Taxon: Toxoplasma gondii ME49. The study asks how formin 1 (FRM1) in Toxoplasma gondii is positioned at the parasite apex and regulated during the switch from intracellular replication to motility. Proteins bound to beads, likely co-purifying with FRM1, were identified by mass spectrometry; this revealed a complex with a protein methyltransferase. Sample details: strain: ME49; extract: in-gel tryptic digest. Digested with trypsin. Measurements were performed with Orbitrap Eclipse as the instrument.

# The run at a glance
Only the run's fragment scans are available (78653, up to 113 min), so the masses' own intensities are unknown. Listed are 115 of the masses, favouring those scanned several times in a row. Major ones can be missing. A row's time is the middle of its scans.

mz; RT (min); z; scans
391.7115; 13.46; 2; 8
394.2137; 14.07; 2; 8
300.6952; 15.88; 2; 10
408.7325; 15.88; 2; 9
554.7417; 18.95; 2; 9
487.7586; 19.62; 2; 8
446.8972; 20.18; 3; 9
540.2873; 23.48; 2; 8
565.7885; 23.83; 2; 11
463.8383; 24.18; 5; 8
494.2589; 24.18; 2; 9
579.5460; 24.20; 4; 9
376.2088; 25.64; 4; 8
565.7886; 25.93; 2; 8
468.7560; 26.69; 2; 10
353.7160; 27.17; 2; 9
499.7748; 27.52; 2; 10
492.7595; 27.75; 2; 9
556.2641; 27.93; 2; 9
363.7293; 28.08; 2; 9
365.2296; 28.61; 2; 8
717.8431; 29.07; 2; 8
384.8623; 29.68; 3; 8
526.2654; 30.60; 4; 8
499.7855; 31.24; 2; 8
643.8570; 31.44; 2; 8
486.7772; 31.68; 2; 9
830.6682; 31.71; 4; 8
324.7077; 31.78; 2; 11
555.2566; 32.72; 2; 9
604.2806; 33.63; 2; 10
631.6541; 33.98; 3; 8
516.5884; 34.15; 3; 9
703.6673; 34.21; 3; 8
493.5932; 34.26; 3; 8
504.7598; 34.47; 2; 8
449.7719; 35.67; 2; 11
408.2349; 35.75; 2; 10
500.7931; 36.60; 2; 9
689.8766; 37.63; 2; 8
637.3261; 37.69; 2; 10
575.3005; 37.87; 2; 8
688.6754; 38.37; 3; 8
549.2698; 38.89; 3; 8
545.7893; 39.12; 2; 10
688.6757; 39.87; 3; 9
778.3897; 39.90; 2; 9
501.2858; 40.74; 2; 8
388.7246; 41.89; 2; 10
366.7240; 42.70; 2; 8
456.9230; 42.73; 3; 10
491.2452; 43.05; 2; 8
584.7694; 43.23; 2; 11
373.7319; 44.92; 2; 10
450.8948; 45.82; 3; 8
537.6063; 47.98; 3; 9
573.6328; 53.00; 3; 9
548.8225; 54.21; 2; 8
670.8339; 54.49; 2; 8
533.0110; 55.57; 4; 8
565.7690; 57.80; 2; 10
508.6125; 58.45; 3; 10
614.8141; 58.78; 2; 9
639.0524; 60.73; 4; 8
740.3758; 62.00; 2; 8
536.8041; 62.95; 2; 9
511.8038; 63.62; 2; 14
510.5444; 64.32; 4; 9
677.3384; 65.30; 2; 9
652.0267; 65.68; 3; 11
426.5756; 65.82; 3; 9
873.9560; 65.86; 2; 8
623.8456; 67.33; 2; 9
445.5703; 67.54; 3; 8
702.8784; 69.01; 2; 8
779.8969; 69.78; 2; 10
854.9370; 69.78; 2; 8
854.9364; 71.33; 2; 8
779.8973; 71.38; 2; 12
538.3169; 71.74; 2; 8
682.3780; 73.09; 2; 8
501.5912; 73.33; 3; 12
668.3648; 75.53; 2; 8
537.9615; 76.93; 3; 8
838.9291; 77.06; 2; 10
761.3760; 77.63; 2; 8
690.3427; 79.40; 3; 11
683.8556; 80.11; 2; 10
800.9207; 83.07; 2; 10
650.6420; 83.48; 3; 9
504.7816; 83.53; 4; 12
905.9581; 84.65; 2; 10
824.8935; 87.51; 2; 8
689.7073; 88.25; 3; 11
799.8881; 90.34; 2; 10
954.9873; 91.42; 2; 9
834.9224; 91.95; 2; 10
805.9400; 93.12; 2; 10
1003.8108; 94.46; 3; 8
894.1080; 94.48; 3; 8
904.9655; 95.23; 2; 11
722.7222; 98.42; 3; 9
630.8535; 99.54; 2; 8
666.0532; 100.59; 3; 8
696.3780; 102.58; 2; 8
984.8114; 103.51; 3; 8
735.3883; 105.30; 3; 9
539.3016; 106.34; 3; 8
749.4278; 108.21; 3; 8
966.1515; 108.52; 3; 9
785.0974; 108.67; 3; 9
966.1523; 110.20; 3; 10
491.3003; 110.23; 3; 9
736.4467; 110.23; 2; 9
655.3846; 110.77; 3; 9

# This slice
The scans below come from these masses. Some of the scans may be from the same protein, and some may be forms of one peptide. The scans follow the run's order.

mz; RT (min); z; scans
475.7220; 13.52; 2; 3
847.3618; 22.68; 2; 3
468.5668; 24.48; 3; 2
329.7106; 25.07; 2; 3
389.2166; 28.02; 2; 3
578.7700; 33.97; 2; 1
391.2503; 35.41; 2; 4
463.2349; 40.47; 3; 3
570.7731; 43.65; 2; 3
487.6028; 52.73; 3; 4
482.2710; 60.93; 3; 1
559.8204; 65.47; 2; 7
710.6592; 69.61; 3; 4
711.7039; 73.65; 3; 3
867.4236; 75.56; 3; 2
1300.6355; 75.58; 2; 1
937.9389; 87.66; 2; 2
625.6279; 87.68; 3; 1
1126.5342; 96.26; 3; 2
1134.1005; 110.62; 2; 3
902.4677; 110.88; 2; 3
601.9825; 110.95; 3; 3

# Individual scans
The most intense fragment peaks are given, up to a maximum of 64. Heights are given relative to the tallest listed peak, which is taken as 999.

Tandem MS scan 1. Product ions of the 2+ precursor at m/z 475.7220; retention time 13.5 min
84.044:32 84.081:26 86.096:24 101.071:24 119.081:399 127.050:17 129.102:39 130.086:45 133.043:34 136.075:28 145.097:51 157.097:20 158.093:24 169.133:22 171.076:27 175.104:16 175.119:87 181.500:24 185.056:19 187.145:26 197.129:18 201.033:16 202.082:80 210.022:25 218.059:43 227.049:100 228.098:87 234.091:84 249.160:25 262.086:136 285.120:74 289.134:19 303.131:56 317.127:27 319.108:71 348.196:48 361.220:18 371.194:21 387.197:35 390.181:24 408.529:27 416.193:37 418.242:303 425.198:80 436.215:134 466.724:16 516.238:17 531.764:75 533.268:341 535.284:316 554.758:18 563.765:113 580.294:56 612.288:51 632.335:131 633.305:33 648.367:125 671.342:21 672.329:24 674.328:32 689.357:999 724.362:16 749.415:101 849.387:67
Proposed sequence: TC(+57.02)GVDGSVR - 0.99
Fragment annotation:
84.044 32 none
84.081 26 none
86.096 24 none
101.071 24 none
119.081 399 none
127.050 17 none
129.102 39 int(GV-CO)
130.086 45 none
133.043 34 C(cam) immonium
136.075 28 none
145.097 51 none
157.097 20 int(GV)
158.093 24 y(1)-NH3+
169.133 22 none
171.076 27 none
175.104 16 none
175.119 87 y(1)+
181.500 24 none
185.056 19 none
187.145 26 none
197.129 18 none
201.033 16 none
202.082 80 none
210.022 25 none
218.059 43 int(C(+57.02)G)
227.049 100 none
228.098 87 none
234.091 84 a(2)+
249.160 25 none
262.086 136 b(2)+
285.120 74 none
289.134 19 none
303.131 56 none
317.127 27 int(C(+57.02)GV)
319.108 71 b(3)+
348.196 48 none
361.220 18 y(3)+
371.194 21 none
387.197 35 none
390.181 24 none
408.529 27 none
416.193 37 y(8)-H2O++
418.242 303 y(4)+
425.198 80 y(8)++
436.215 134 none
466.724 16 none
516.238 17 y(5)-NH3+
531.764 75 none
533.268 341 y(5)+
535.284 316 none
554.758 18 none
563.765 113 none
580.294 56 none
612.288 51 none
632.335 131 y(6)+
633.305 33 none
648.367 125 none
671.342 21 y(7)-H2O+
672.329 24 y(7)-NH3+
674.328 32 none
689.357 999 y(7)+
724.362 16 none
749.415 101 none
849.387 67 y(8)+
Apparently also in the isolation window: SNTIVSSSR/2 at m/z 475.75, with 202.08 is b(2)+, 303.13 is b(3)+, 436.22 is y(4)+, 535.28 is y(5)+, 648.37 is y(6)+, 749.42 is y(7)+

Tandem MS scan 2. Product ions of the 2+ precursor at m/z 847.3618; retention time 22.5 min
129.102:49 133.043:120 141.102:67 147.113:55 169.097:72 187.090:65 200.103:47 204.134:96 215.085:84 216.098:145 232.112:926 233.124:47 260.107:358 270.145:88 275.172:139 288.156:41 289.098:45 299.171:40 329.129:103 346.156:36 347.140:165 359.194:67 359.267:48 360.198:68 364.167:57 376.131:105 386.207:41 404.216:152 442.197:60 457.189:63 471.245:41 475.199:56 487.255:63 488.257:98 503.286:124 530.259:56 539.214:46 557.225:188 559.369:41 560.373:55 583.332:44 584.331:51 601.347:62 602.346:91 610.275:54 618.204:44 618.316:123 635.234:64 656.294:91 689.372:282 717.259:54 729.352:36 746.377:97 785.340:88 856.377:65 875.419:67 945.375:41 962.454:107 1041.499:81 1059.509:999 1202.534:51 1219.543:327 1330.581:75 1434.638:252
Proposed sequence: C(+57.02)VSQC(+57.02)PSEQDVEAGK - 0.99
Fragment annotation:
129.102 49 none
133.043 120 a(1)+
141.102 67 none
147.113 55 y(1)+
169.097 72 none
187.090 65 none
200.103 47 none
204.134 96 y(2)+
215.085 84 none
216.098 145 int(SQ)
232.112 926 a(2)+
233.124 47 none
260.107 358 b(2)+
270.145 88 none
275.172 139 y(3)+
288.156 41 none
289.098 45 int(QC(+57.02))
299.171 40 none
329.129 103 b(3)-H2O+
346.156 36 none
347.140 165 b(3)+
359.194 67 none
359.267 48 none
360.198 68 none
364.167 57 none
376.131 105 int(SQC(+57.02))
386.207 41 y(4)-H2O+
404.216 152 y(4)+
442.197 60 int(PSEQ)
457.189 63 b(4)-H2O+
471.245 41 none
475.199 56 b(4)+
487.255 63 none
488.257 98 none
503.286 124 y(5)+
530.259 56 y(10)++
539.214 46 none
557.225 188 int(PSEQD)
559.369 41 none
560.373 55 none
583.332 44 none
584.331 51 none
601.347 62 none
602.346 91 none
610.275 54 y(11)++
618.204 44 b(5)-NH3+
618.316 123 y(6)+
635.234 64 b(5)+
656.294 91 int(PSEQDV)
689.372 282 none
717.259 54 none
729.352 36 y(7)-NH3+
746.377 97 y(7)+
785.340 88 none
856.377 65 none
875.419 67 y(8)+
945.375 41 none
962.454 107 y(9)+
1041.499 81 y(10)-H2O+
1059.509 999 y(10)+
1202.534 51 y(11)-NH3+
1219.543 327 y(11)+
1330.581 75 y(12)-NH3+
1434.638 252 y(13)+

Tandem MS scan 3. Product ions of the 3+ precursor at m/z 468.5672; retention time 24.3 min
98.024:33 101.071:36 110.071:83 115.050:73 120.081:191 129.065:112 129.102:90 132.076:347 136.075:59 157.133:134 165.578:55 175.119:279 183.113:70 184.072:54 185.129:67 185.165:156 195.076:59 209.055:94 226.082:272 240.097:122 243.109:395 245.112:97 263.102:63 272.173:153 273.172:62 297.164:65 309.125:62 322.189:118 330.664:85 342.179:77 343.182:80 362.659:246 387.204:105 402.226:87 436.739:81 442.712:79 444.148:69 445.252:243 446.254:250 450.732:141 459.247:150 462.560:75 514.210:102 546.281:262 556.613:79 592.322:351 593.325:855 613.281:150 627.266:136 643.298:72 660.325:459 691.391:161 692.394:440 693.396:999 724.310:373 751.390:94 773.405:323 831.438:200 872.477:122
Proposed sequence: QQM(+15.99)GAVLNSHFR - 0.99
Fragment annotation:
98.024 33 none
101.071 36 a(1)+
110.071 83 H immonium
115.050 73 none
120.081 191 F immonium
129.065 112 none
129.102 90 none
132.076 347 none
136.075 59 none
157.133 134 none
165.578 55 none
175.119 279 y(1)+
183.113 70 none
184.072 54 none
185.129 67 none
185.165 156 none
195.076 59 none
209.055 94 none
226.082 272 none
240.097 122 b(2)-NH3+
243.109 395 none
245.112 97 none
263.102 63 none
272.173 153 none
273.172 62 none
297.164 65 none
309.125 62 none
322.189 118 y(2)+
330.664 85 y(5)++
342.179 77 none
343.182 80 none
362.659 246 none
387.204 105 y(6)++
402.226 87 none
436.739 81 y(7)++
442.712 79 none
444.148 69 b(4)-NH3+
445.252 243 none
446.254 250 none
450.732 141 none
459.247 150 y(3)+
462.560 75 p-H2O+++
514.210 102 b(5)-H2O+
546.281 262 y(4)+
556.613 79 none
592.322 351 none
593.325 855 none
613.281 150 b(6)-H2O+
627.266 136 none
643.298 72 y(5)-NH3+
660.325 459 y(5)+
691.391 161 none
692.394 440 none
693.396 999 none
724.310 373 none
751.390 94 none
773.405 323 y(6)+
831.438 200 none
872.477 122 y(7)+
Apparently also in the isolation window: NQVFGNVR/2 at m/z 467.25, with 243.11 is b(2)+, 342.18 is b(3)+, 445.25 is y(4)+, 592.32 is y(5)+, 691.39 is y(6)+

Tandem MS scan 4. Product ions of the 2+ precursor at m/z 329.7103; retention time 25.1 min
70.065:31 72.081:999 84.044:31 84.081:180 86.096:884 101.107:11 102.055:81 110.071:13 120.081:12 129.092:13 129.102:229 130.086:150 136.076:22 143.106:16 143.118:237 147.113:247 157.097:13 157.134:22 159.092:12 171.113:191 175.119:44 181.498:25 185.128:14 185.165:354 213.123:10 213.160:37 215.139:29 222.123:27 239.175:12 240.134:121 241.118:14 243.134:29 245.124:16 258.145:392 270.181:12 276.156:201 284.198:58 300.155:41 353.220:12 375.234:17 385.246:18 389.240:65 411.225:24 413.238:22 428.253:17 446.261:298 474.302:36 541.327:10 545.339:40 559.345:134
Proposed sequence: no peptide assigned

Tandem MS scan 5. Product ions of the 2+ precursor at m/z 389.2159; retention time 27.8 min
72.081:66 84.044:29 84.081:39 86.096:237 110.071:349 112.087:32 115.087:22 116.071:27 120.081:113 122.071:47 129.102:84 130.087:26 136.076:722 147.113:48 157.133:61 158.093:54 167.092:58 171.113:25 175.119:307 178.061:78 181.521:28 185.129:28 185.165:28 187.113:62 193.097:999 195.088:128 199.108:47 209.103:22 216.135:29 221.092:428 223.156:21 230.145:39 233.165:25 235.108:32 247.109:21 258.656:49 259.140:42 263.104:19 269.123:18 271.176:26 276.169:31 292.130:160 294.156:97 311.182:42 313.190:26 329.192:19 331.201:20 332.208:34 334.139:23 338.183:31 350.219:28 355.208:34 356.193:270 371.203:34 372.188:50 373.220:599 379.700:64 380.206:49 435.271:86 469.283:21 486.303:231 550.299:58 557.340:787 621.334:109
Proposed sequence: GYALPTR - 0.99
Fragment annotation:
72.081 66 none
84.044 29 none
84.081 39 none
86.096 237 L/I immonium
110.071 349 none
112.087 32 R-NH3 immonium
115.087 22 none
116.071 27 none
120.081 113 none
122.071 47 none
129.102 84 none
130.087 26 none
136.076 722 Y immonium
147.113 48 none
157.133 61 int(AL-CO)
158.093 54 y(1)-NH3+
167.092 58 none
171.113 25 int(PT-CO)
175.119 307 y(1)+
178.061 78 none
181.521 28 none
185.129 28 int(AL)
185.165 28 none
187.113 62 none
193.097 999 a(2)+
195.088 128 none
199.108 47 int(PT)
209.103 22 none
216.135 29 none
221.092 428 b(2)+
223.156 21 none
230.145 39 none
233.165 25 none
235.108 32 int(YA)
247.109 21 none
258.656 49 none
259.140 42 y(2)-NH3+
263.104 19 none
269.123 18 none
271.176 26 none
276.169 31 y(2)+
292.130 160 b(3)+
294.156 97 none
311.182 42 none
313.190 26 none
329.192 19 none
331.201 20 none
332.208 34 none
334.139 23 none
338.183 31 none
350.219 28 none
355.208 34 y(3)-H2O+
356.193 270 y(3)-NH3+
371.203 34 none
372.188 50 none
373.220 599 y(3)+
379.700 64 none
380.206 49 none
435.271 86 none
469.283 21 none
486.303 231 y(4)+
550.299 58 none
557.340 787 y(5)+
621.334 109 none

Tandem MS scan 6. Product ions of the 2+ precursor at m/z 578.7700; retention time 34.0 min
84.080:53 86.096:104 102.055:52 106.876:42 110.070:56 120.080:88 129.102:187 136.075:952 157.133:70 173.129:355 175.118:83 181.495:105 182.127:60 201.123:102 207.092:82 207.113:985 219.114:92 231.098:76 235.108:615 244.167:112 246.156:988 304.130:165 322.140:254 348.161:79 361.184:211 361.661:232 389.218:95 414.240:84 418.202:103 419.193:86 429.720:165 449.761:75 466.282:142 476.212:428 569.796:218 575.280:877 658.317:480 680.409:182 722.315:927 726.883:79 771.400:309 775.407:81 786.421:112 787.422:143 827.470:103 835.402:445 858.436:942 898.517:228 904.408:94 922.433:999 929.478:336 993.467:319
Proposed sequence: YASLM(+15.99)VDDAR - 0.99
Fragment annotation:
84.080 53 none
86.096 104 L/I immonium
102.055 52 none
106.876 42 none
110.070 56 none
120.080 88 none
129.102 187 none
136.075 952 Y immonium
157.133 70 none
173.129 355 int(SL-CO)
175.118 83 y(1)+
181.495 105 none
182.127 60 none
201.123 102 int(SL)
207.092 82 none
207.113 985 a(2)+
219.114 92 none
231.098 76 none
235.108 615 b(2)+
244.167 112 none
246.156 988 y(2)+
304.130 165 b(3)-H2O+
322.140 254 b(3)+
348.161 79 int(SLM(+15.99))
361.184 211 y(3)+
361.661 232 y(6)++
389.218 95 none
414.240 84 none
418.202 103 y(7)++
419.193 86 none
429.720 165 none
449.761 75 none
466.282 142 none
476.212 428 y(4)+
569.796 218 none
575.280 877 y(5)+
658.317 480 y(6)-CH4SO+
680.409 182 none
722.315 927 y(6)+
726.883 79 none
771.400 309 y(7)-CH4SO+
775.407 81 none
786.421 112 none
787.422 143 none
827.470 103 none
835.402 445 y(7)+
858.436 942 y(8)-CH4SO+
898.517 228 none
904.408 94 none
922.433 999 y(8)+
929.478 336 none
993.467 319 y(9)+

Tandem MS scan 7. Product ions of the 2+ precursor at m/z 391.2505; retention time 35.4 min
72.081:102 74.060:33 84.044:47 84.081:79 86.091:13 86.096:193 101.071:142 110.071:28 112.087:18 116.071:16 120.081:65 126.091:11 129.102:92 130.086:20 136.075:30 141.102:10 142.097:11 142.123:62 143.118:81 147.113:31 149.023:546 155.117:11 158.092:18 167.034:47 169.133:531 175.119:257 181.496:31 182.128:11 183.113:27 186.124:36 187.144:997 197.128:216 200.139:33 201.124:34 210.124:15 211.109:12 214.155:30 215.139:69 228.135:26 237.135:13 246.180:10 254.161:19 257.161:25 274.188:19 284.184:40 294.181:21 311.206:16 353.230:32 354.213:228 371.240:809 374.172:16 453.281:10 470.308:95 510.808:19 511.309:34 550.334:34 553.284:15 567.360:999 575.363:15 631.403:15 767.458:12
Proposed sequence: TIPVPVR - 0.99
Fragment annotation:
72.081 102 V immonium
74.060 33 a(1)+
84.044 47 none
84.081 79 none
86.091 13 none
86.096 193 L/I immonium
101.071 142 none
110.071 28 none
112.087 18 R-NH3 immonium
116.071 16 none
120.081 65 none
126.091 11 none
129.102 92 none
130.086 20 none
136.075 30 none
141.102 10 none
142.097 11 none
142.123 62 none
143.118 81 none
147.113 31 none
149.023 546 none
155.117 11 none
158.092 18 y(1)-NH3+
167.034 47 none
169.133 531 none
175.119 257 y(1)+
181.496 31 none
182.128 11 none
183.113 27 none
186.124 36 none
187.144 997 a(2)+
197.128 216 b(2)-H2O+
200.139 33 none
201.124 34 none
210.124 15 none
211.109 12 none
214.155 30 none
215.139 69 b(2)+
228.135 26 none
237.135 13 none
246.180 10 none
254.161 19 none
257.161 25 y(2)-NH3+
274.188 19 y(2)+
284.184 40 y(5)++
294.181 21 b(3)-H2O+
311.206 16 none
353.230 32 y(3)-H2O+
354.213 228 y(3)-NH3+
371.240 809 y(3)+
374.172 16 none
453.281 10 y(4)-NH3+
470.308 95 y(4)+
510.808 19 none
511.309 34 none
550.334 34 y(5)-NH3+
553.284 15 none
567.360 999 y(5)+
575.363 15 none
631.403 15 none
767.458 12 none

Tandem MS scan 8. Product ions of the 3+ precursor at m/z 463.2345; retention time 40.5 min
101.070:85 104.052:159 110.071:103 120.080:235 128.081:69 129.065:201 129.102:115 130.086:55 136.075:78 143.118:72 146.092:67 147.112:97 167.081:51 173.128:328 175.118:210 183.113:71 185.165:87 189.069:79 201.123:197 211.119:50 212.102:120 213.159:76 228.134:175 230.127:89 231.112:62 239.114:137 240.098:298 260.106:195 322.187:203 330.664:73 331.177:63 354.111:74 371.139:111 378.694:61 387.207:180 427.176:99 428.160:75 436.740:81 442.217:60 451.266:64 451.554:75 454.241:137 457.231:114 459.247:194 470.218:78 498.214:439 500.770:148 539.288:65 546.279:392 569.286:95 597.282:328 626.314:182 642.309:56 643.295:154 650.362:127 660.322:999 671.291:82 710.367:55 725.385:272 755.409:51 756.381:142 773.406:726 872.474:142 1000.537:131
Relative to scan 3, this peptide measures about 16.00 Da lighter. Shared peaks include scan 3's y(3)+, y(4)+, y(5)+, y(5)++, y(6)+, y(6)++, y(7)+ and y(7)++.
Proposed sequence: QQMGAVLNSHFR - 0.99
Fragment annotation:
101.070 85 a(1)+
104.052 159 M immonium
110.071 103 H immonium
120.080 235 F immonium
128.081 69 none
129.065 201 int(GA)
129.102 115 none
130.086 55 none
136.075 78 none
143.118 72 none
146.092 67 none
147.112 97 none
167.081 51 none
173.128 328 none
175.118 210 y(1)+
183.113 71 none
185.165 87 int(VL-CO)
189.069 79 int(MG)
201.123 197 none
211.119 50 none
212.102 120 none
213.159 76 int(VL)
228.134 175 int(LN)
230.127 89 y(3)++
231.112 62 none
239.114 137 b(2)-H2O+
240.098 298 b(2)-NH3+
260.106 195 int(QM)
322.187 203 y(2)+
330.664 73 y(5)++
331.177 63 none
354.111 74 none
371.139 111 b(3)-NH3+
378.694 61 y(6)-NH3++
387.207 180 y(6)++
427.176 99 b(4)-H2O+
428.160 75 b(4)-NH3+
436.740 81 y(7)++
442.217 60 y(3)-NH3+
451.266 64 none
451.554 75 none
454.241 137 none
457.231 114 p-H2O+++
459.247 194 y(3)+
470.218 78 none
498.214 439 b(5)-H2O+
500.770 148 y(9)++
539.288 65 none
546.279 392 y(4)+
569.286 95 none
597.282 328 b(6)-H2O+
626.314 182 none
642.309 56 y(5)-H2O+
643.295 154 y(5)-NH3+
650.362 127 none
660.322 999 y(5)+
671.291 82 none
710.367 55 b(7)-H2O+
725.385 272 none
755.409 51 none
756.381 142 y(6)-NH3+
773.406 726 y(6)+
872.474 142 y(7)+
1000.537 131 y(9)+

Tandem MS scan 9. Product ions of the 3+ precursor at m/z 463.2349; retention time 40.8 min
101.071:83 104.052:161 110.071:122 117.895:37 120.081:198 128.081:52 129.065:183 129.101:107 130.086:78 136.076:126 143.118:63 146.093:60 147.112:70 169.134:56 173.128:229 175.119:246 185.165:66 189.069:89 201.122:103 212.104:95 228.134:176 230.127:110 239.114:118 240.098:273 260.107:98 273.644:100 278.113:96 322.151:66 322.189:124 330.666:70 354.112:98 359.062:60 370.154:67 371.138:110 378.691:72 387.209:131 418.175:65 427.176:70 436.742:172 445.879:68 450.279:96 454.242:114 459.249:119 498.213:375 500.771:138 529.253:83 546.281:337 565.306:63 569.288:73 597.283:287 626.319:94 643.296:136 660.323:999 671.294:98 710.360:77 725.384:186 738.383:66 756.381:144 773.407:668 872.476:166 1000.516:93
Same precursor as scan 8 and at about the same time. Shared peaks include that scan's y(4)+, y(5)+, y(5)++, y(6)+, y(6)++, y(7)+, y(7)++ and y(9)++.
Proposed sequence: QQMGAVLNSHFR - 0.99
Fragment annotation:
101.071 83 a(1)+
104.052 161 M immonium
110.071 122 H immonium
117.895 37 none
120.081 198 F immonium
128.081 52 none
129.065 183 int(GA)
129.101 107 none
130.086 78 none
136.076 126 none
143.118 63 none
146.093 60 none
147.112 70 none
169.134 56 none
173.128 229 none
175.119 246 y(1)+
185.165 66 none
189.069 89 int(MG)
201.122 103 none
212.104 95 none
228.134 176 int(LN)
230.127 110 y(3)++
239.114 118 b(2)-H2O+
240.098 273 b(2)-NH3+
260.107 98 int(QM)
273.644 100 y(4)++
278.113 96 none
322.151 66 y(5)-NH3++
322.189 124 y(2)+
330.666 70 y(5)++
354.112 98 none
359.062 60 none
370.154 67 b(3)-H2O+
371.138 110 b(3)-NH3+
378.691 72 y(6)-NH3++
387.209 131 y(6)++
418.175 65 none
427.176 70 b(4)-H2O+
436.742 172 y(7)++
445.879 68 none
450.279 96 none
454.242 114 none
459.249 119 y(3)+
498.213 375 b(5)-H2O+
500.771 138 y(9)++
529.253 83 y(4)-NH3+
546.281 337 y(4)+
565.306 63 none
569.288 73 none
597.283 287 b(6)-H2O+
626.319 94 none
643.296 136 y(5)-NH3+
660.323 999 y(5)+
671.294 98 none
710.360 77 none
725.384 186 none
738.383 66 none
756.381 144 y(6)-NH3+
773.407 668 y(6)+
872.476 166 y(7)+
1000.516 93 none

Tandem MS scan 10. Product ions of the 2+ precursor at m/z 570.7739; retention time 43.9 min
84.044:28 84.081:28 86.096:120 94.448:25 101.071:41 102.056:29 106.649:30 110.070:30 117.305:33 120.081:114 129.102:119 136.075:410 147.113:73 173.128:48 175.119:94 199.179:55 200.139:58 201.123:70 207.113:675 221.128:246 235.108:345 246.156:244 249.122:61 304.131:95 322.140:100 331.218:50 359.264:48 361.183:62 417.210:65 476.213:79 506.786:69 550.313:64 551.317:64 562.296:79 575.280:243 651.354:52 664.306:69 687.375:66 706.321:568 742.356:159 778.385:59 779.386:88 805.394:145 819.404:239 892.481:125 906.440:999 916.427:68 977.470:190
Relative to scan 6, this peptide measures about 15.99 Da lighter. Recurring here: scan 6's b(2)+, b(3)+, y(1)+, y(2)+, y(3)+, y(4)+ and y(5)+. Moved by the same mass: scan 6's y(6)+ to 706.32, y(7)+ to 819.40, y(8)+ to 906.44, y(9)+ to 977.47.
Proposed sequence: YASLMVDDAR - 0.99
Fragment annotation:
84.044 28 none
84.081 28 none
86.096 120 L/I immonium
94.448 25 none
101.071 41 none
102.056 29 none
106.649 30 none
110.070 30 none
117.305 33 none
120.081 114 none
129.102 119 none
136.075 410 Y immonium
147.113 73 none
173.128 48 int(SL-CO)
175.119 94 y(1)+
199.179 55 none
200.139 58 none
201.123 70 int(SL)
207.113 675 a(2)+
221.128 246 none
235.108 345 b(2)+
246.156 244 y(2)+
249.122 61 none
304.131 95 b(3)-H2O+
322.140 100 b(3)+
331.218 50 none
359.264 48 none
361.183 62 y(3)+
417.210 65 b(4)-H2O+
476.213 79 y(4)+
506.786 69 none
550.313 64 none
551.317 64 none
562.296 79 none
575.280 243 y(5)+
651.354 52 none
664.306 69 none
687.375 66 none
706.321 568 y(6)+
742.356 159 none
778.385 59 none
779.386 88 none
805.394 145 none
819.404 239 y(7)+
892.481 125 none
906.440 999 y(8)+
916.427 68 none
977.470 190 y(9)+

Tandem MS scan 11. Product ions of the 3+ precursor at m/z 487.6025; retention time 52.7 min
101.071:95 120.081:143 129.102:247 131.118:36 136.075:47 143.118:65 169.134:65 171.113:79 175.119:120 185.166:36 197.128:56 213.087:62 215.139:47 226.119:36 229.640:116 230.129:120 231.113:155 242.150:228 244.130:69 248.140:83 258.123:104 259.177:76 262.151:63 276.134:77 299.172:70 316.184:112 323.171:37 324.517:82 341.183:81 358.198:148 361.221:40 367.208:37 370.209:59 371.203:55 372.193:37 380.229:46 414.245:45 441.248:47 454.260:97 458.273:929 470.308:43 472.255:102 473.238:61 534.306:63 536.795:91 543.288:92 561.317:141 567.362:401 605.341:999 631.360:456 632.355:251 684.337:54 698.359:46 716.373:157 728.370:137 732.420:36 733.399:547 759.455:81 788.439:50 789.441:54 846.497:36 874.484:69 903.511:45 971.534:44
Proposed sequence: QFLTPDKPVM(+15.99)LR - 0.99
Fragment annotation:
101.071 95 a(1)+
120.081 143 F immonium
129.102 247 none
131.118 36 none
136.075 47 none
143.118 65 none
169.134 65 none
171.113 79 none
175.119 120 y(1)+
185.166 36 none
197.128 56 none
213.087 62 none
215.139 47 none
226.119 36 none
229.640 116 none
230.129 120 none
231.113 155 none
242.150 228 none
244.130 69 none
248.140 83 a(2)+
258.123 104 b(2)-H2O+
259.177 76 none
262.151 63 none
276.134 77 b(2)+
299.172 70 none
316.184 112 y(5)++
323.171 37 none
324.517 82 none
341.183 81 int(PDK)
358.198 148 y(9)+++
361.221 40 a(3)+
367.208 37 none
370.209 59 none
371.203 55 none
372.193 37 b(3)-NH3+
380.229 46 y(6)++
414.245 45 none
441.248 47 none
454.260 97 none
458.273 929 none
470.308 43 y(4)-CH4SO+
472.255 102 b(4)-H2O+
473.238 61 b(4)-NH3+
534.306 63 y(4)+
536.795 91 y(9)++
543.288 92 none
561.317 141 none
567.362 401 y(5)-CH4SO+
605.341 999 none
631.360 456 y(5)+
632.355 251 none
684.337 54 b(6)-H2O+
698.359 46 none
716.373 157 none
728.370 137 none
732.420 36 none
733.399 547 none
759.455 81 y(6)+
788.439 50 none
789.441 54 none
846.497 36 none
874.484 69 y(7)+
903.511 45 none
971.534 44 y(8)+
Apparently also in the isolation window: AGLQFPVSR/2 at m/z 487.77, with 242.15 is b(3)+, 262.15 is y(2)+, 370.21 is b(4)+, 458.27 is y(4)+, 605.34 is y(5)+, 733.40 is y(6)+, 903.51 is y(8)+

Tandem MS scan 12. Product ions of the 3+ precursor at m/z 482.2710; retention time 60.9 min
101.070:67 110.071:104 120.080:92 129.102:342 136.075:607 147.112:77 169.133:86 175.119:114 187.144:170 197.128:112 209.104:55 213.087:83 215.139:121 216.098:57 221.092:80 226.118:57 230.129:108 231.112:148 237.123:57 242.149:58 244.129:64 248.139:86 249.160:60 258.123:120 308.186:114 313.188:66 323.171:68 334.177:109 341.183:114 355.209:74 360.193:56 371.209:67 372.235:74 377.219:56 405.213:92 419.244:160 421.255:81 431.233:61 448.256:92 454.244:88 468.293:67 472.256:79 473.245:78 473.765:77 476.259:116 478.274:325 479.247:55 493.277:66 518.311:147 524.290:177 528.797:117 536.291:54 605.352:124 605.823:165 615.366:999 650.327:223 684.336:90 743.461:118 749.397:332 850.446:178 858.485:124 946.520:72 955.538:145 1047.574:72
Against scan 11, the neutral mass is about 15.99 Da lighter. Recurring here: scan 11's y(1)+. Moved by the same mass, divided by the ion's charge: scan 11's y(4)+ to 518.31, y(5)+ to 615.37, y(5)++ to 308.19, y(6)+ to 743.46, y(6)++ to 372.24.
Proposed sequence: QFLTPDKPVMLR - 0.99
Fragment annotation:
101.070 67 a(1)+
110.071 104 none
120.080 92 F immonium
129.102 342 none
136.075 607 none
147.112 77 none
169.133 86 none
175.119 114 y(1)+
187.144 170 none
197.128 112 none
209.104 55 none
213.087 83 none
215.139 121 none
216.098 57 none
221.092 80 none
226.118 57 none
230.129 108 none
231.112 148 none
237.123 57 none
242.149 58 none
244.129 64 none
248.139 86 a(2)+
249.160 60 none
258.123 120 b(2)-H2O+
308.186 114 y(5)++
313.188 66 none
323.171 68 none
334.177 109 none
341.183 114 int(PDK)
355.209 74 none
360.193 56 none
371.209 67 b(3)-H2O+
372.235 74 y(6)++
377.219 56 none
405.213 92 none
419.244 160 y(3)+
421.255 81 none
431.233 61 none
448.256 92 none
454.244 88 none
468.293 67 none
472.256 79 b(4)-H2O+
473.245 78 b(4)-NH3+
473.765 77 none
476.259 116 none
478.274 325 y(8)++
479.247 55 none
493.277 66 none
518.311 147 y(4)+
524.290 177 none
528.797 117 y(9)++
536.291 54 none
605.352 124 none
605.823 165 none
615.366 999 y(5)+
650.327 223 none
684.336 90 b(6)-H2O+
743.461 118 y(6)+
749.397 332 none
850.446 178 none
858.485 124 y(7)+
946.520 72 none
955.538 145 y(8)+
1047.574 72 none

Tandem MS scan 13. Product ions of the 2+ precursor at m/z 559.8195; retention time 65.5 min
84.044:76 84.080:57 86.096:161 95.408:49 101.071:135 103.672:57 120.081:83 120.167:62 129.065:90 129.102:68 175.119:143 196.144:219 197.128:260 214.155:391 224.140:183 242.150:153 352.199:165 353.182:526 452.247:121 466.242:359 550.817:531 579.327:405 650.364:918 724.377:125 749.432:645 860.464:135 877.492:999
Proposed sequence: QIQVALGSFR - 0.99
Fragment annotation:
84.044 76 Q-NH3 immonium
84.080 57 none
86.096 161 L/I immonium
95.408 49 none
101.071 135 a(1)+
103.672 57 none
120.081 83 F immonium
120.167 62 none
129.065 90 none
129.102 68 none
175.119 143 y(1)+
196.144 219 none
197.128 260 none
214.155 391 a(2)+
224.140 183 b(2)-H2O+
242.150 153 b(2)+
352.199 165 b(3)-H2O+
353.182 526 b(3)-NH3+
452.247 121 b(4)-NH3+
466.242 359 y(4)+
550.817 531 p-H2O++
579.327 405 y(5)+
650.364 918 y(6)+
724.377 125 none
749.432 645 y(7)+
860.464 135 y(8)-NH3+
877.492 999 y(8)+

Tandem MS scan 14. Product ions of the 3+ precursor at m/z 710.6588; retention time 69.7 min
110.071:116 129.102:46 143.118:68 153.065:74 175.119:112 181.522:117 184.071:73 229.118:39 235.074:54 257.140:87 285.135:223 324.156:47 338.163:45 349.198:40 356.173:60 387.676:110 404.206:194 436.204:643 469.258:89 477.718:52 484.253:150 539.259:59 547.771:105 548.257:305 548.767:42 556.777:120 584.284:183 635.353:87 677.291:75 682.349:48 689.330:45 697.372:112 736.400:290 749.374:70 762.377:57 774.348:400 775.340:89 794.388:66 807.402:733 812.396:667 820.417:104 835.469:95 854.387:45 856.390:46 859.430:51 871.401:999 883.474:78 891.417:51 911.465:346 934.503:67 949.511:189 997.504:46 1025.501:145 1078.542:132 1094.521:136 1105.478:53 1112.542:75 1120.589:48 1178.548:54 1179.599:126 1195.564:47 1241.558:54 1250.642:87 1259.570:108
Proposed sequence: HFALDLDVNSM(+15.99)PPEPM(+15.99)ER - 0.99
Fragment annotation:
110.071 116 H immonium
129.102 46 none
143.118 68 none
153.065 74 none
175.119 112 y(1)+
181.522 117 none
184.071 73 none
229.118 39 int(LD)
235.074 54 int(SM(+15.99))
257.140 87 a(2)+
285.135 223 b(2)+
324.156 47 int(PPE)
338.163 45 b(3)-H2O+
349.198 40 none
356.173 60 b(3)+
387.676 110 y(6)++
404.206 194 y(7)-CH4SO++
436.204 643 y(7)++
469.258 89 b(4)+
477.718 52 none
484.253 150 y(4)-CH4SO+
539.259 59 none
547.771 105 b(10)-H2O++
548.257 305 y(4)+
548.767 42 none
556.777 120 b(10)++
584.284 183 b(5)+
635.353 87 none
677.291 75 y(5)+
682.349 48 none
689.330 45 p-CH4SO+++
697.372 112 b(6)+
736.400 290 none
749.374 70 none
762.377 57 none
774.348 400 y(6)+
775.340 89 none
794.388 66 b(7)-H2O+
807.402 733 y(7)-CH4SO+
812.396 667 b(7)+
820.417 104 none
835.469 95 none
854.387 45 none
856.390 46 none
859.430 51 none
871.401 999 y(7)+
883.474 78 a(8)+
891.417 51 none
911.465 346 b(8)+
934.503 67 none
949.511 189 none
997.504 46 none
1025.501 145 b(9)+
1078.542 132 none
1094.521 136 b(10)-H2O+
1105.478 53 y(9)+
1112.542 75 b(10)+
1120.589 48 none
1178.548 54 none
1179.599 126 none
1195.564 47 none
1241.558 54 b(11)-H2O+
1250.642 87 none
1259.570 108 b(11)+

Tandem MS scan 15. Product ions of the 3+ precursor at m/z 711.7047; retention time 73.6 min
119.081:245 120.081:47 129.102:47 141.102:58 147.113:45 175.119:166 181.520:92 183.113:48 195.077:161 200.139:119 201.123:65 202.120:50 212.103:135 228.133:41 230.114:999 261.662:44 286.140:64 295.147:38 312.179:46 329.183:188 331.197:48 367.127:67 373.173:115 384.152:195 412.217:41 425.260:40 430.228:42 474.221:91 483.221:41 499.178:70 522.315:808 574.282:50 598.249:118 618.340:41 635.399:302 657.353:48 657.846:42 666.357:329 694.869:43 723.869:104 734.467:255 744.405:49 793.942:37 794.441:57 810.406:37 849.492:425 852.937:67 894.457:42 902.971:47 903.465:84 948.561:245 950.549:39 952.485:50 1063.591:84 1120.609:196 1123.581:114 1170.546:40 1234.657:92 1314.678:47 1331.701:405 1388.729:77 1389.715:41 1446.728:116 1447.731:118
Proposed sequence: TQVTSGIDPNGDVDVLPLHR - 0.99
Fragment annotation:
119.081 245 none
120.081 47 none
129.102 47 none
141.102 58 none
147.113 45 none
175.119 166 y(1)+
181.520 92 none
183.113 48 int(VT-H2O)
195.077 161 none
200.139 119 int(QV-CO)
201.123 65 int(VT)
202.120 50 a(2)+
212.103 135 b(2)-H2O+
228.133 41 int(QV)
230.114 999 b(2)+
261.662 44 y(4)++
286.140 64 int(GID)
295.147 38 y(2)-NH3+
312.179 46 y(2)+
329.183 188 b(3)+
331.197 48 none
367.127 67 none
373.173 115 int(SGID)
384.152 195 int(DPNG)
412.217 41 b(4)-H2O+
425.260 40 y(3)+
430.228 42 b(4)+
474.221 91 none
483.221 41 int(PNGDV)
499.178 70 none
522.315 808 y(4)+
574.282 50 b(6)+
598.249 118 int(PNGDVD)
618.340 41 none
635.399 302 y(5)+
657.353 48 y(12)-H2O++
657.846 42 y(12)-NH3++
666.357 329 y(12)++
694.869 43 none
723.869 104 y(13)++
734.467 255 y(6)+
744.405 49 none
793.942 37 none
794.441 57 none
810.406 37 none
849.492 425 y(7)+
852.937 67 none
894.457 42 y(17)-NH3++
902.971 47 y(17)++
903.465 84 y(17)++ M+1
948.561 245 y(8)+
950.549 39 none
952.485 50 y(18)++
1063.591 84 y(9)+
1120.609 196 y(10)+
1123.581 114 none
1170.546 40 none
1234.657 92 y(11)+
1314.678 47 y(12)-NH3+
1331.701 405 y(12)+
1388.729 77 none
1389.715 41 none
1446.728 116 y(13)+
1447.731 118 y(13)+ M+1

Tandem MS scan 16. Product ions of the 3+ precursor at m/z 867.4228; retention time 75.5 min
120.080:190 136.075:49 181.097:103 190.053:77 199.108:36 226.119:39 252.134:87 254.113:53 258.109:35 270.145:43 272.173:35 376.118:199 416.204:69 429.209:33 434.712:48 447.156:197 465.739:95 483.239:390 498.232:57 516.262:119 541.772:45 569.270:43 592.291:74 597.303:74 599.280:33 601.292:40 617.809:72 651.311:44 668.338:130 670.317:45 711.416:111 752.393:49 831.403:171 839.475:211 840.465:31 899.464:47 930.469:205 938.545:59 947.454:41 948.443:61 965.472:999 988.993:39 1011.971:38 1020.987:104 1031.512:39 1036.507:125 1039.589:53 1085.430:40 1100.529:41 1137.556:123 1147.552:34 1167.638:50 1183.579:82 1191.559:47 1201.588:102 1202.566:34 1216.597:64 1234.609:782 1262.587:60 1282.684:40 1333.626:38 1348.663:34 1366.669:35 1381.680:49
Proposed sequence: APASGNAVYVTSTFPTAPPTASYSSR - 0.98
Fragment annotation:
120.080 190 F immonium
136.075 49 Y immonium
181.097 103 int(PT-H2O)
190.053 77 none
199.108 36 int(PT)
226.119 39 none
252.134 87 int(PTA-H2O)
254.113 53 none
258.109 35 none
270.145 43 int(PTA)
272.173 35 none
376.118 199 none
416.204 69 none
429.209 33 none
434.712 48 y(8)++
447.156 197 none
465.739 95 none
483.239 390 y(9)++
498.232 57 b(6)+
516.262 119 none
541.772 45 none
569.270 43 b(7)+
592.291 74 none
597.303 74 none
599.280 33 y(5)+
601.292 40 none
617.809 72 y(12)++
651.311 44 b(8)-NH3+
668.338 130 b(8)+
670.317 45 y(6)+
711.416 111 none
752.393 49 none
831.403 171 b(9)+
839.475 211 none
840.465 31 none
899.464 47 none
930.469 205 b(10)+
938.545 59 none
947.454 41 y(9)-H2O+
948.443 61 y(9)-NH3+
965.472 999 y(9)+
988.993 39 none
1011.971 38 none
1020.987 104 none
1031.512 39 b(11)+
1036.507 125 y(10)+
1039.589 53 none
1085.430 40 none
1100.529 41 none
1137.556 123 y(11)+
1147.552 34 none
1167.638 50 none
1183.579 82 none
1191.559 47 none
1201.588 102 b(13)-H2O+
1202.566 34 b(13)-NH3+
1216.597 64 y(24)++
1234.609 782 y(12)+
1262.587 60 none
1282.684 40 none
1333.626 38 none
1348.663 34 b(14)-H2O+
1366.669 35 b(14)+
1381.680 49 y(13)+

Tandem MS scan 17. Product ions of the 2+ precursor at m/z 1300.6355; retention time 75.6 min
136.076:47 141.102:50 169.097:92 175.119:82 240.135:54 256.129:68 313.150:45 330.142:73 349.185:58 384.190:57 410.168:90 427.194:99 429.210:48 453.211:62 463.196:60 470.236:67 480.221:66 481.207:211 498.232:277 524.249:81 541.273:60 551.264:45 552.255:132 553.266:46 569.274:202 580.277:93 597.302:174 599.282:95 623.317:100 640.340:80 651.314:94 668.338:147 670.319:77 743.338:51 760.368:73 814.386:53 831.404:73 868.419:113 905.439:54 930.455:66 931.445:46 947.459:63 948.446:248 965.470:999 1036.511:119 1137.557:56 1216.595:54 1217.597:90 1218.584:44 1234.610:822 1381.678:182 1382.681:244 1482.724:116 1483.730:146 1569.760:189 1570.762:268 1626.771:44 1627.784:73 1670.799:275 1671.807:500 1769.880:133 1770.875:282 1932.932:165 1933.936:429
The same neutral mass as scan 16, in a different charge state and at about the same time. Recurring here: scan 16's y(5)+, y(6)+, y(9)+, y(10)+, y(11)+, y(12)+, y(13)+ and y(24)++.
Proposed sequence: APASGNAVYVTSTFPTAPPTASYSSR - 0.99
Fragment annotation:
136.076 47 Y immonium
141.102 50 a(2)+
169.097 92 b(2)+
175.119 82 y(1)+
240.135 54 b(3)+
256.129 68 int(PAS)
313.150 45 int(PASG)
330.142 73 int(ASGN)
349.185 58 y(3)+
384.190 57 b(5)+
410.168 90 none
427.194 99 int(PASGN)
429.210 48 none
453.211 62 none
463.196 60 none
470.236 67 a(6)+
480.221 66 b(6)-H2O+
481.207 211 b(6)-NH3+
498.232 277 b(6)+
524.249 81 none
541.273 60 a(7)+
551.264 45 b(7)-H2O+
552.255 132 none
553.266 46 none
569.274 202 b(7)+
580.277 93 none
597.302 174 none
599.282 95 y(5)+
623.317 100 none
640.340 80 a(8)+
651.314 94 b(8)-NH3+
668.338 147 b(8)+
670.319 77 y(6)+
743.338 51 none
760.368 73 none
814.386 53 none
831.404 73 b(9)+
868.419 113 y(8)+
905.439 54 none
930.455 66 none
931.445 46 none
947.459 63 y(9)-H2O+
948.446 248 y(9)-NH3+
965.470 999 y(9)+
1036.511 119 y(10)+
1137.557 56 y(11)+
1216.595 54 y(24)++
1217.597 90 y(12)-NH3+
1218.584 44 none
1234.610 822 y(12)+
1381.678 182 y(13)+
1382.681 244 y(13)+ M+1
1482.724 116 y(14)+
1483.730 146 y(14)+ M+1
1569.760 189 y(15)+
1570.762 268 y(15)+ M+1
1626.771 44 none
1627.784 73 none
1670.799 275 y(16)+
1671.807 500 y(16)+ M+1
1769.880 133 y(17)+
1770.875 282 none
1932.932 165 y(18)+
1933.936 429 none

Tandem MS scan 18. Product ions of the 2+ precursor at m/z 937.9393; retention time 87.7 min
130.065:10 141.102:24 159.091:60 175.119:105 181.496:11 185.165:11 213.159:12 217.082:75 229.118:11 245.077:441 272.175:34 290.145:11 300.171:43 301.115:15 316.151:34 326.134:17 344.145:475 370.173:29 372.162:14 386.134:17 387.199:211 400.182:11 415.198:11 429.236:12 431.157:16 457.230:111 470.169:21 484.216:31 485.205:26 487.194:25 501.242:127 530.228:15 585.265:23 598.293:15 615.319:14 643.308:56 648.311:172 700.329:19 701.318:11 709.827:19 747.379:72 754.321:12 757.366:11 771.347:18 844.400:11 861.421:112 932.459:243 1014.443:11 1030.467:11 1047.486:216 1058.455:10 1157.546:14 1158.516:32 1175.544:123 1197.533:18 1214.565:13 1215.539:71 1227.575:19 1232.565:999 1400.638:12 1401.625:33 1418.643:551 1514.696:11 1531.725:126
Proposed sequence: DEVLWGQDANVFNPDR - 0.99
Fragment annotation:
130.065 10 none
141.102 24 none
159.091 60 W immonium
175.119 105 y(1)+
181.496 11 none
185.165 11 int(VL-CO)
213.159 12 int(VL)
217.082 75 a(2)+
229.118 11 int(EV)
245.077 441 b(2)+
272.175 34 int(LW-CO)
290.145 11 y(2)+
300.171 43 int(LW)
301.115 15 int(GQD)
316.151 34 a(3)+
326.134 17 b(3)-H2O+
344.145 475 b(3)+
370.173 29 y(3)-NH3+
372.162 14 none
386.134 17 none
387.199 211 y(3)+
400.182 11 int(DANV)
415.198 11 none
429.236 12 a(4)+
431.157 16 none
457.230 111 b(4)+
470.169 21 none
484.216 31 y(4)-NH3+
485.205 26 none
487.194 25 int(WGQD)
501.242 127 y(4)+
530.228 15 none
585.265 23 none
598.293 15 none
615.319 14 none
643.308 56 b(5)+
648.311 172 y(5)+
700.329 19 b(6)+
701.318 11 y(12)-NH3++
709.827 19 y(12)++
747.379 72 y(6)+
754.321 12 none
757.366 11 y(13)-H2O++
771.347 18 none
844.400 11 y(7)-NH3+
861.421 112 y(7)+
932.459 243 y(8)+
1014.443 11 b(9)+
1030.467 11 y(9)-NH3+
1047.486 216 y(9)+
1058.455 10 none
1157.546 14 none
1158.516 32 y(10)-NH3+
1175.544 123 y(10)+
1197.533 18 none
1214.565 13 y(11)-H2O+
1215.539 71 y(11)-NH3+
1227.575 19 b(11)+
1232.565 999 y(11)+
1400.638 12 y(12)-H2O+
1401.625 33 y(12)-NH3+
1418.643 551 y(12)+
1514.696 11 y(13)-NH3+
1531.725 126 y(13)+

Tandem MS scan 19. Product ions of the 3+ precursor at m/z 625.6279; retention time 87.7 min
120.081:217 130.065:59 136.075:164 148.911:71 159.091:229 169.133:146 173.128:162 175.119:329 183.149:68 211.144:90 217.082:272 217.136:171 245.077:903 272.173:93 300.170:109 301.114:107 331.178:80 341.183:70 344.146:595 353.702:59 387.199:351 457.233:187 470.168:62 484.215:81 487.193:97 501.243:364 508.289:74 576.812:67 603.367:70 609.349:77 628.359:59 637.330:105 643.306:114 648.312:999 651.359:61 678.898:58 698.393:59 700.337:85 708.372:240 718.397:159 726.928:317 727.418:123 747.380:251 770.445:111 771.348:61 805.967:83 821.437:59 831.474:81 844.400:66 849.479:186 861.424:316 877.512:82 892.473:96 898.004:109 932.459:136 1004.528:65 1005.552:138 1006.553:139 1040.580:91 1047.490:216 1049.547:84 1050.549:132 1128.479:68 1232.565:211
Same neutral mass as scan 18, at another charge and at about the same time. Shared peaks include that scan's y(3)+, y(4)+, y(5)+, y(6)+, y(7)+, y(8)+, y(9)+ and y(11)+.
Proposed sequence: DEVLWGQDANVFNPDR - 0.99
Fragment annotation:
120.081 217 F immonium
130.065 59 none
136.075 164 none
148.911 71 none
159.091 229 W immonium
169.133 146 none
173.128 162 none
175.119 329 y(1)+
183.149 68 none
211.144 90 none
217.082 272 a(2)+
217.136 171 none
245.077 903 b(2)+
272.173 93 none
300.170 109 int(LW)
301.114 107 int(GQD)
331.178 80 none
341.183 70 none
344.146 595 b(3)+
353.702 59 none
387.199 351 y(3)+
457.233 187 b(4)+
470.168 62 none
484.215 81 y(4)-NH3+
487.193 97 int(WGQD)
501.243 364 y(4)+
508.289 74 none
576.812 67 none
603.367 70 none
609.349 77 none
628.359 59 none
637.330 105 none
643.306 114 b(5)+
648.312 999 y(5)+
651.359 61 none
678.898 58 none
698.393 59 none
700.337 85 b(6)+
708.372 240 none
718.397 159 none
726.928 317 none
727.418 123 none
747.380 251 y(6)+
770.445 111 none
771.348 61 none
805.967 83 none
821.437 59 none
831.474 81 none
844.400 66 y(7)-NH3+
849.479 186 none
861.424 316 y(7)+
877.512 82 none
892.473 96 none
898.004 109 none
932.459 136 y(8)+
1004.528 65 none
1005.552 138 none
1006.553 139 none
1040.580 91 none
1047.490 216 y(9)+
1049.547 84 none
1050.549 132 none
1128.479 68 none
1232.565 211 y(11)+

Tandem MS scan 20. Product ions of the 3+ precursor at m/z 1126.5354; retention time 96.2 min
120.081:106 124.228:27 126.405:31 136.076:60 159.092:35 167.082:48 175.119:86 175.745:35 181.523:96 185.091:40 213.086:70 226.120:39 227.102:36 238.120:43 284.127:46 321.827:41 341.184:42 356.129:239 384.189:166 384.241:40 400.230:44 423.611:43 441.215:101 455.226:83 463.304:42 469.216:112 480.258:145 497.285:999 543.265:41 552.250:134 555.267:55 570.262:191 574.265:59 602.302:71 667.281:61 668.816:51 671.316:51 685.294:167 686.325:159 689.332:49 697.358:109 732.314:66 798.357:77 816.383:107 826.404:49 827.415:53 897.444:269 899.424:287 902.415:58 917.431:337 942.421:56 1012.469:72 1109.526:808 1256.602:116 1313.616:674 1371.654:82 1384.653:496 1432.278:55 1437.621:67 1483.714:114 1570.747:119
Proposed sequence: EPM(+15.99)LTDLTPSAQAFSTTSVAGFPDAEAEPPQR - 0.99
Fragment annotation:
120.081 106 F immonium
124.228 27 none
126.405 31 none
136.076 60 none
159.092 35 none
167.082 48 int(PS-H2O)
175.119 86 y(1)+
175.745 35 none
181.523 96 none
185.091 40 int(PS)
213.086 70 int(PD)
226.120 39 int(PQ)
227.102 36 b(2)+
238.120 43 none
284.127 46 int(PDA)
321.827 41 none
341.184 42 none
356.129 239 b(3)-H2O+
384.189 166 int(PSAQ)
384.241 40 none
400.230 44 y(3)+
423.611 43 none
441.215 101 none
455.226 83 int(PSAQA)
463.304 42 none
469.216 112 b(4)-H2O+
480.258 145 y(4)-NH3+
497.285 999 y(4)+
543.265 41 none
552.250 134 none
555.267 55 y(10)++
570.262 191 b(5)-H2O+
574.265 59 none
602.302 71 none
667.281 61 none
668.816 51 none
671.316 51 none
685.294 167 b(6)-H2O+
686.325 159 none
689.332 49 none
697.358 109 y(6)+
732.314 66 none
798.357 77 none
816.383 107 b(7)+
826.404 49 y(7)+
827.415 53 none
897.444 269 y(8)+
899.424 287 b(8)-H2O+
902.415 58 none
917.431 337 b(8)+
942.421 56 none
1012.469 72 y(9)+
1109.526 808 y(10)+
1256.602 116 y(11)+
1313.616 674 y(12)+
1371.654 82 b(13)+
1384.653 496 y(13)+
1432.278 55 none
1437.621 67 none
1483.714 114 y(14)+
1570.747 119 y(15)+

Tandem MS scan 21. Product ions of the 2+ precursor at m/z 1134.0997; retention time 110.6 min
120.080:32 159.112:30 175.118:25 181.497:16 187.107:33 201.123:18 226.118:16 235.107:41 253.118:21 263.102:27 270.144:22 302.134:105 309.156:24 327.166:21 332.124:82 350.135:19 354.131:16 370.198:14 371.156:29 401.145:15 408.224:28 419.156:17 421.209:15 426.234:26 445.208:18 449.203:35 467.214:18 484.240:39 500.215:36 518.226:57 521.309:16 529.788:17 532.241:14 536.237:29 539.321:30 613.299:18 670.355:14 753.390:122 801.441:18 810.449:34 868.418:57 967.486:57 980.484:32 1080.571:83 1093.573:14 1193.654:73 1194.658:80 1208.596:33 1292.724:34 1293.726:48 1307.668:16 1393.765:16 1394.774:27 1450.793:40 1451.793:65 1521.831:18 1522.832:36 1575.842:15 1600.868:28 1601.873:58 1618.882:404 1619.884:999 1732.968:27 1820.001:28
Proposed sequence: SVDFSIPAGTVILVDNYSLTR - 0.99
Fragment annotation:
120.080 32 F immonium
159.112 30 a(2)+
175.118 25 y(1)+
181.497 16 none
187.107 33 b(2)+
201.123 18 none
226.118 16 int(PAG)
235.107 41 none
253.118 21 none
263.102 27 none
270.144 22 none
302.134 105 b(3)+
309.156 24 none
327.166 21 int(PAGT)
332.124 82 int(DFS-H2O)
350.135 19 int(DFS)
354.131 16 none
370.198 14 none
371.156 29 none
401.145 15 none
408.224 28 none
419.156 17 none
421.209 15 a(4)+
426.234 26 int(PAGTV)
445.208 18 none
449.203 35 b(4)+
467.214 18 none
484.240 39 none
500.215 36 none
518.226 57 b(5)-H2O+
521.309 16 none
529.788 17 none
532.241 14 none
536.237 29 b(5)+
539.321 30 int(PAGTVI)
613.299 18 none
670.355 14 none
753.390 122 y(6)+
801.441 18 none
810.449 34 none
868.418 57 y(7)+
967.486 57 y(8)+
980.484 32 none
1080.571 83 y(9)+
1093.573 14 none
1193.654 73 y(10)+
1194.658 80 y(10)+ M+1
1208.596 33 none
1292.724 34 y(11)+
1293.726 48 y(11)+ M+1
1307.668 16 none
1393.765 16 y(12)+
1394.774 27 y(12)+ M+1
1450.793 40 y(13)+
1451.793 65 y(13)+ M+1
1521.831 18 y(14)+
1522.832 36 none
1575.842 15 none
1600.868 28 y(15)-H2O+
1601.873 58 none
1618.882 404 y(15)+
1619.884 999 none
1732.968 27 none
1820.001 28 none

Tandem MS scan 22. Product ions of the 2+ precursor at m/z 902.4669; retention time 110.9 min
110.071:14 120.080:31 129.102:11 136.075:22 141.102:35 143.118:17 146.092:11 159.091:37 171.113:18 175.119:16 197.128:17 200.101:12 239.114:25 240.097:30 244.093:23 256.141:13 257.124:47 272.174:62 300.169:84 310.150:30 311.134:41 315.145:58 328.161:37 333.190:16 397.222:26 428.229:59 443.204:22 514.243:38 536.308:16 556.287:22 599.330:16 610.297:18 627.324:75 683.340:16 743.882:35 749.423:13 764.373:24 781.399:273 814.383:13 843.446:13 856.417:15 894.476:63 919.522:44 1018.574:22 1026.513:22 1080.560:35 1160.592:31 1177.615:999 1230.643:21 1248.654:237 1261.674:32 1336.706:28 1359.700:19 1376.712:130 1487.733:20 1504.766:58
Proposed sequence: IWQQAPWLPFGFGTR - 0.99
Fragment annotation:
110.071 14 none
120.080 31 F immonium
129.102 11 none
136.075 22 none
141.102 35 none
143.118 17 none
146.092 11 none
159.091 37 W immonium
171.113 18 none
175.119 16 y(1)+
197.128 17 none
200.101 12 int(QA)
239.114 25 none
240.097 30 none
244.093 23 none
256.141 13 none
257.124 47 int(QQ)
272.174 62 a(2)+
300.169 84 b(2)+
310.150 30 none
311.134 41 none
315.145 58 int(WQ)
328.161 37 int(QQA)
333.190 16 y(3)+
397.222 26 int(PWL)
428.229 59 b(3)+
443.204 22 int(WQQ)
514.243 38 int(WQQA)
536.308 16 none
556.287 22 b(4)+
599.330 16 a(5)+
610.297 18 b(5)-NH3+
627.324 75 b(5)+
683.340 16 none
743.882 35 y(13)-H2O++
749.423 13 none
764.373 24 y(7)-NH3+
781.399 273 y(7)+
814.383 13 none
843.446 13 none
856.417 15 none
894.476 63 y(8)+
919.522 44 none
1018.574 22 none
1026.513 22 none
1080.560 35 y(9)+
1160.592 31 y(10)-NH3+
1177.615 999 y(10)+
1230.643 21 y(11)-H2O+
1248.654 237 y(11)+
1261.674 32 none
1336.706 28 none
1359.700 19 none
1376.712 130 y(12)+
1487.733 20 y(13)-NH3+
1504.766 58 y(13)+

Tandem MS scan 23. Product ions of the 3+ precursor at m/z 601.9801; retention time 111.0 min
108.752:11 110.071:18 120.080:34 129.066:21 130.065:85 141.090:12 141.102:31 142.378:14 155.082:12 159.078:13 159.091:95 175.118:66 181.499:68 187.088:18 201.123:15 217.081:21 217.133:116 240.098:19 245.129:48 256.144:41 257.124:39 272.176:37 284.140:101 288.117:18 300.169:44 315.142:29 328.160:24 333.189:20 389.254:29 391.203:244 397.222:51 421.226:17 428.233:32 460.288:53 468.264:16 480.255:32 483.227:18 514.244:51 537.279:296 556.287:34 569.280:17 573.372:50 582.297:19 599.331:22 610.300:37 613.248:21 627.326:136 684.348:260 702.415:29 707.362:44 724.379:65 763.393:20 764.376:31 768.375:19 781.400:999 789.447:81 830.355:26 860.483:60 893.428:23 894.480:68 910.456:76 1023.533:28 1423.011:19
Same neutral mass as scan 22, at another charge and at about the same time. Shared peaks include that scan's b(2)+, b(3)+, b(4)+, b(5)+, y(1)+, y(3)+, y(7)+ and y(8)+.
Proposed sequence: IWQQAPWLPFGFGTR - 0.99
Fragment annotation:
108.752 11 none
110.071 18 none
120.080 34 F immonium
129.066 21 none
130.065 85 none
141.090 12 none
141.102 31 none
142.378 14 none
155.082 12 none
159.078 13 int(GT)
159.091 95 W immonium
175.118 66 y(1)+
181.499 68 none
187.088 18 none
201.123 15 none
217.081 21 none
217.133 116 int(PF-CO)
240.098 19 none
245.129 48 int(PF)
256.144 41 int(PW-CO)
257.124 39 int(QQ)
272.176 37 a(2)+
284.140 101 int(PW)
288.117 18 none
300.169 44 b(2)+
315.142 29 none
328.160 24 int(QQA)
333.189 20 y(3)+
389.254 29 none
391.203 244 y(7)++
397.222 51 int(PWL)
421.226 17 none
428.233 32 b(3)+
460.288 53 none
468.264 16 int(APWL)
480.255 32 y(4)+
483.227 18 none
514.244 51 int(WQQA)
537.279 296 y(5)+
556.287 34 b(4)+
569.280 17 none
573.372 50 none
582.297 19 none
599.331 22 a(5)+
610.300 37 b(5)-NH3+
613.248 21 none
627.326 136 b(5)+
684.348 260 y(6)+
702.415 29 none
707.362 44 none
724.379 65 b(6)+
763.393 20 y(7)-H2O+
764.376 31 y(7)-NH3+
768.375 19 none
781.400 999 y(7)+
789.447 81 none
830.355 26 none
860.483 60 none
893.428 23 b(7)-NH3+
894.480 68 y(8)+
910.456 76 b(7)+
1023.533 28 b(8)+
1423.011 19 none

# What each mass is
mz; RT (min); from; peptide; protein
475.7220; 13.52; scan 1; TC(+57.02)GVDGSVR; Choline transporter-like protein (S8FAW6)
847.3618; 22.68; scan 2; C(+57.02)VSQC(+57.02)PSEQDVEAGK; Choline transporter-like protein (S8FAW6)
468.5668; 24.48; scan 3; QQM(+15.99)GAVLNSHFR; Choline transporter-like protein (S8FAW6)
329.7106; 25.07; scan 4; not assigned; -
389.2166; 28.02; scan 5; GYALPTR; Choline transporter-like protein (S8FAW6)
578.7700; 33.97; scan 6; YASLM(+15.99)VDDAR; Choline transporter-like protein (S8FAW6)
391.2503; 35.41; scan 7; TIPVPVR; Choline transporter-like protein (S8FAW6)
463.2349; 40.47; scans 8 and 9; QQMGAVLNSHFR; Choline transporter-like protein (S8FAW6)
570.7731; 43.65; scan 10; YASLMVDDAR; Choline transporter-like protein (S8FAW6)
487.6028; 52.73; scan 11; QFLTPDKPVM(+15.99)LR; Cytochrome p450 superfamily protein (S8EQL7)
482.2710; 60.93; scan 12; QFLTPDKPVMLR; Cytochrome p450 superfamily protein (S8EQL7)
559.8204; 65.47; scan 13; QIQVALGSFR; Choline transporter-like protein (S8FAW6)
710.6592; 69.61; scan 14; HFALDLDVNSM(+15.99)PPEPM(+15.99)ER; Cytochrome p450 superfamily protein (S8EQL7)
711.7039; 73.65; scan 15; TQVTSGIDPNGDVDVLPLHR; Choline transporter-like protein (S8FAW6)
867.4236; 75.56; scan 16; APASGNAVYVTSTFPTAPPTASYSSR; Choline transporter-like protein (S8FAW6)
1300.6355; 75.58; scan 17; APASGNAVYVTSTFPTAPPTASYSSR; Choline transporter-like protein (S8FAW6)
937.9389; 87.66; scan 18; DEVLWGQDANVFNPDR; Cytochrome p450 superfamily protein (S8EQL7)
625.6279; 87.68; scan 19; DEVLWGQDANVFNPDR; Cytochrome p450 superfamily protein (S8EQL7)
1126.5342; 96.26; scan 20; EPM(+15.99)LTDLTPSAQAFSTTSVAGFPDAEAEPPQR; Choline transporter-like protein (S8FAW6)
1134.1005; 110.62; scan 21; SVDFSIPAGTVILVDNYSLTR; Cytochrome p450 superfamily protein (S8EQL7)
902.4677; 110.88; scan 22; IWQQAPWLPFGFGTR; Cytochrome p450 superfamily protein (S8EQL7)
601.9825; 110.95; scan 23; IWQQAPWLPFGFGTR; Cytochrome p450 superfamily protein (S8EQL7)

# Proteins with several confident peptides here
- Scans 1, 2, 3, 5, 6, 7, 8, 9, 10, 13, 15, 16, 17 and 20: 10 peptides of Choline transporter-like protein (TGME49_220930, S8FAW6). These scans cover residues 11-75, 119-127, 142-173, 215-236 and 389-408 of its 687 residues.
- Scans 11, 12, 14, 18, 19, 21, 22 and 23: 5 peptides of Cytochrome p450 superfamily protein (TGME49_315770, S8EQL7). These scans cover residues 442-478, 483-497 and 519-548 of its 553 residues.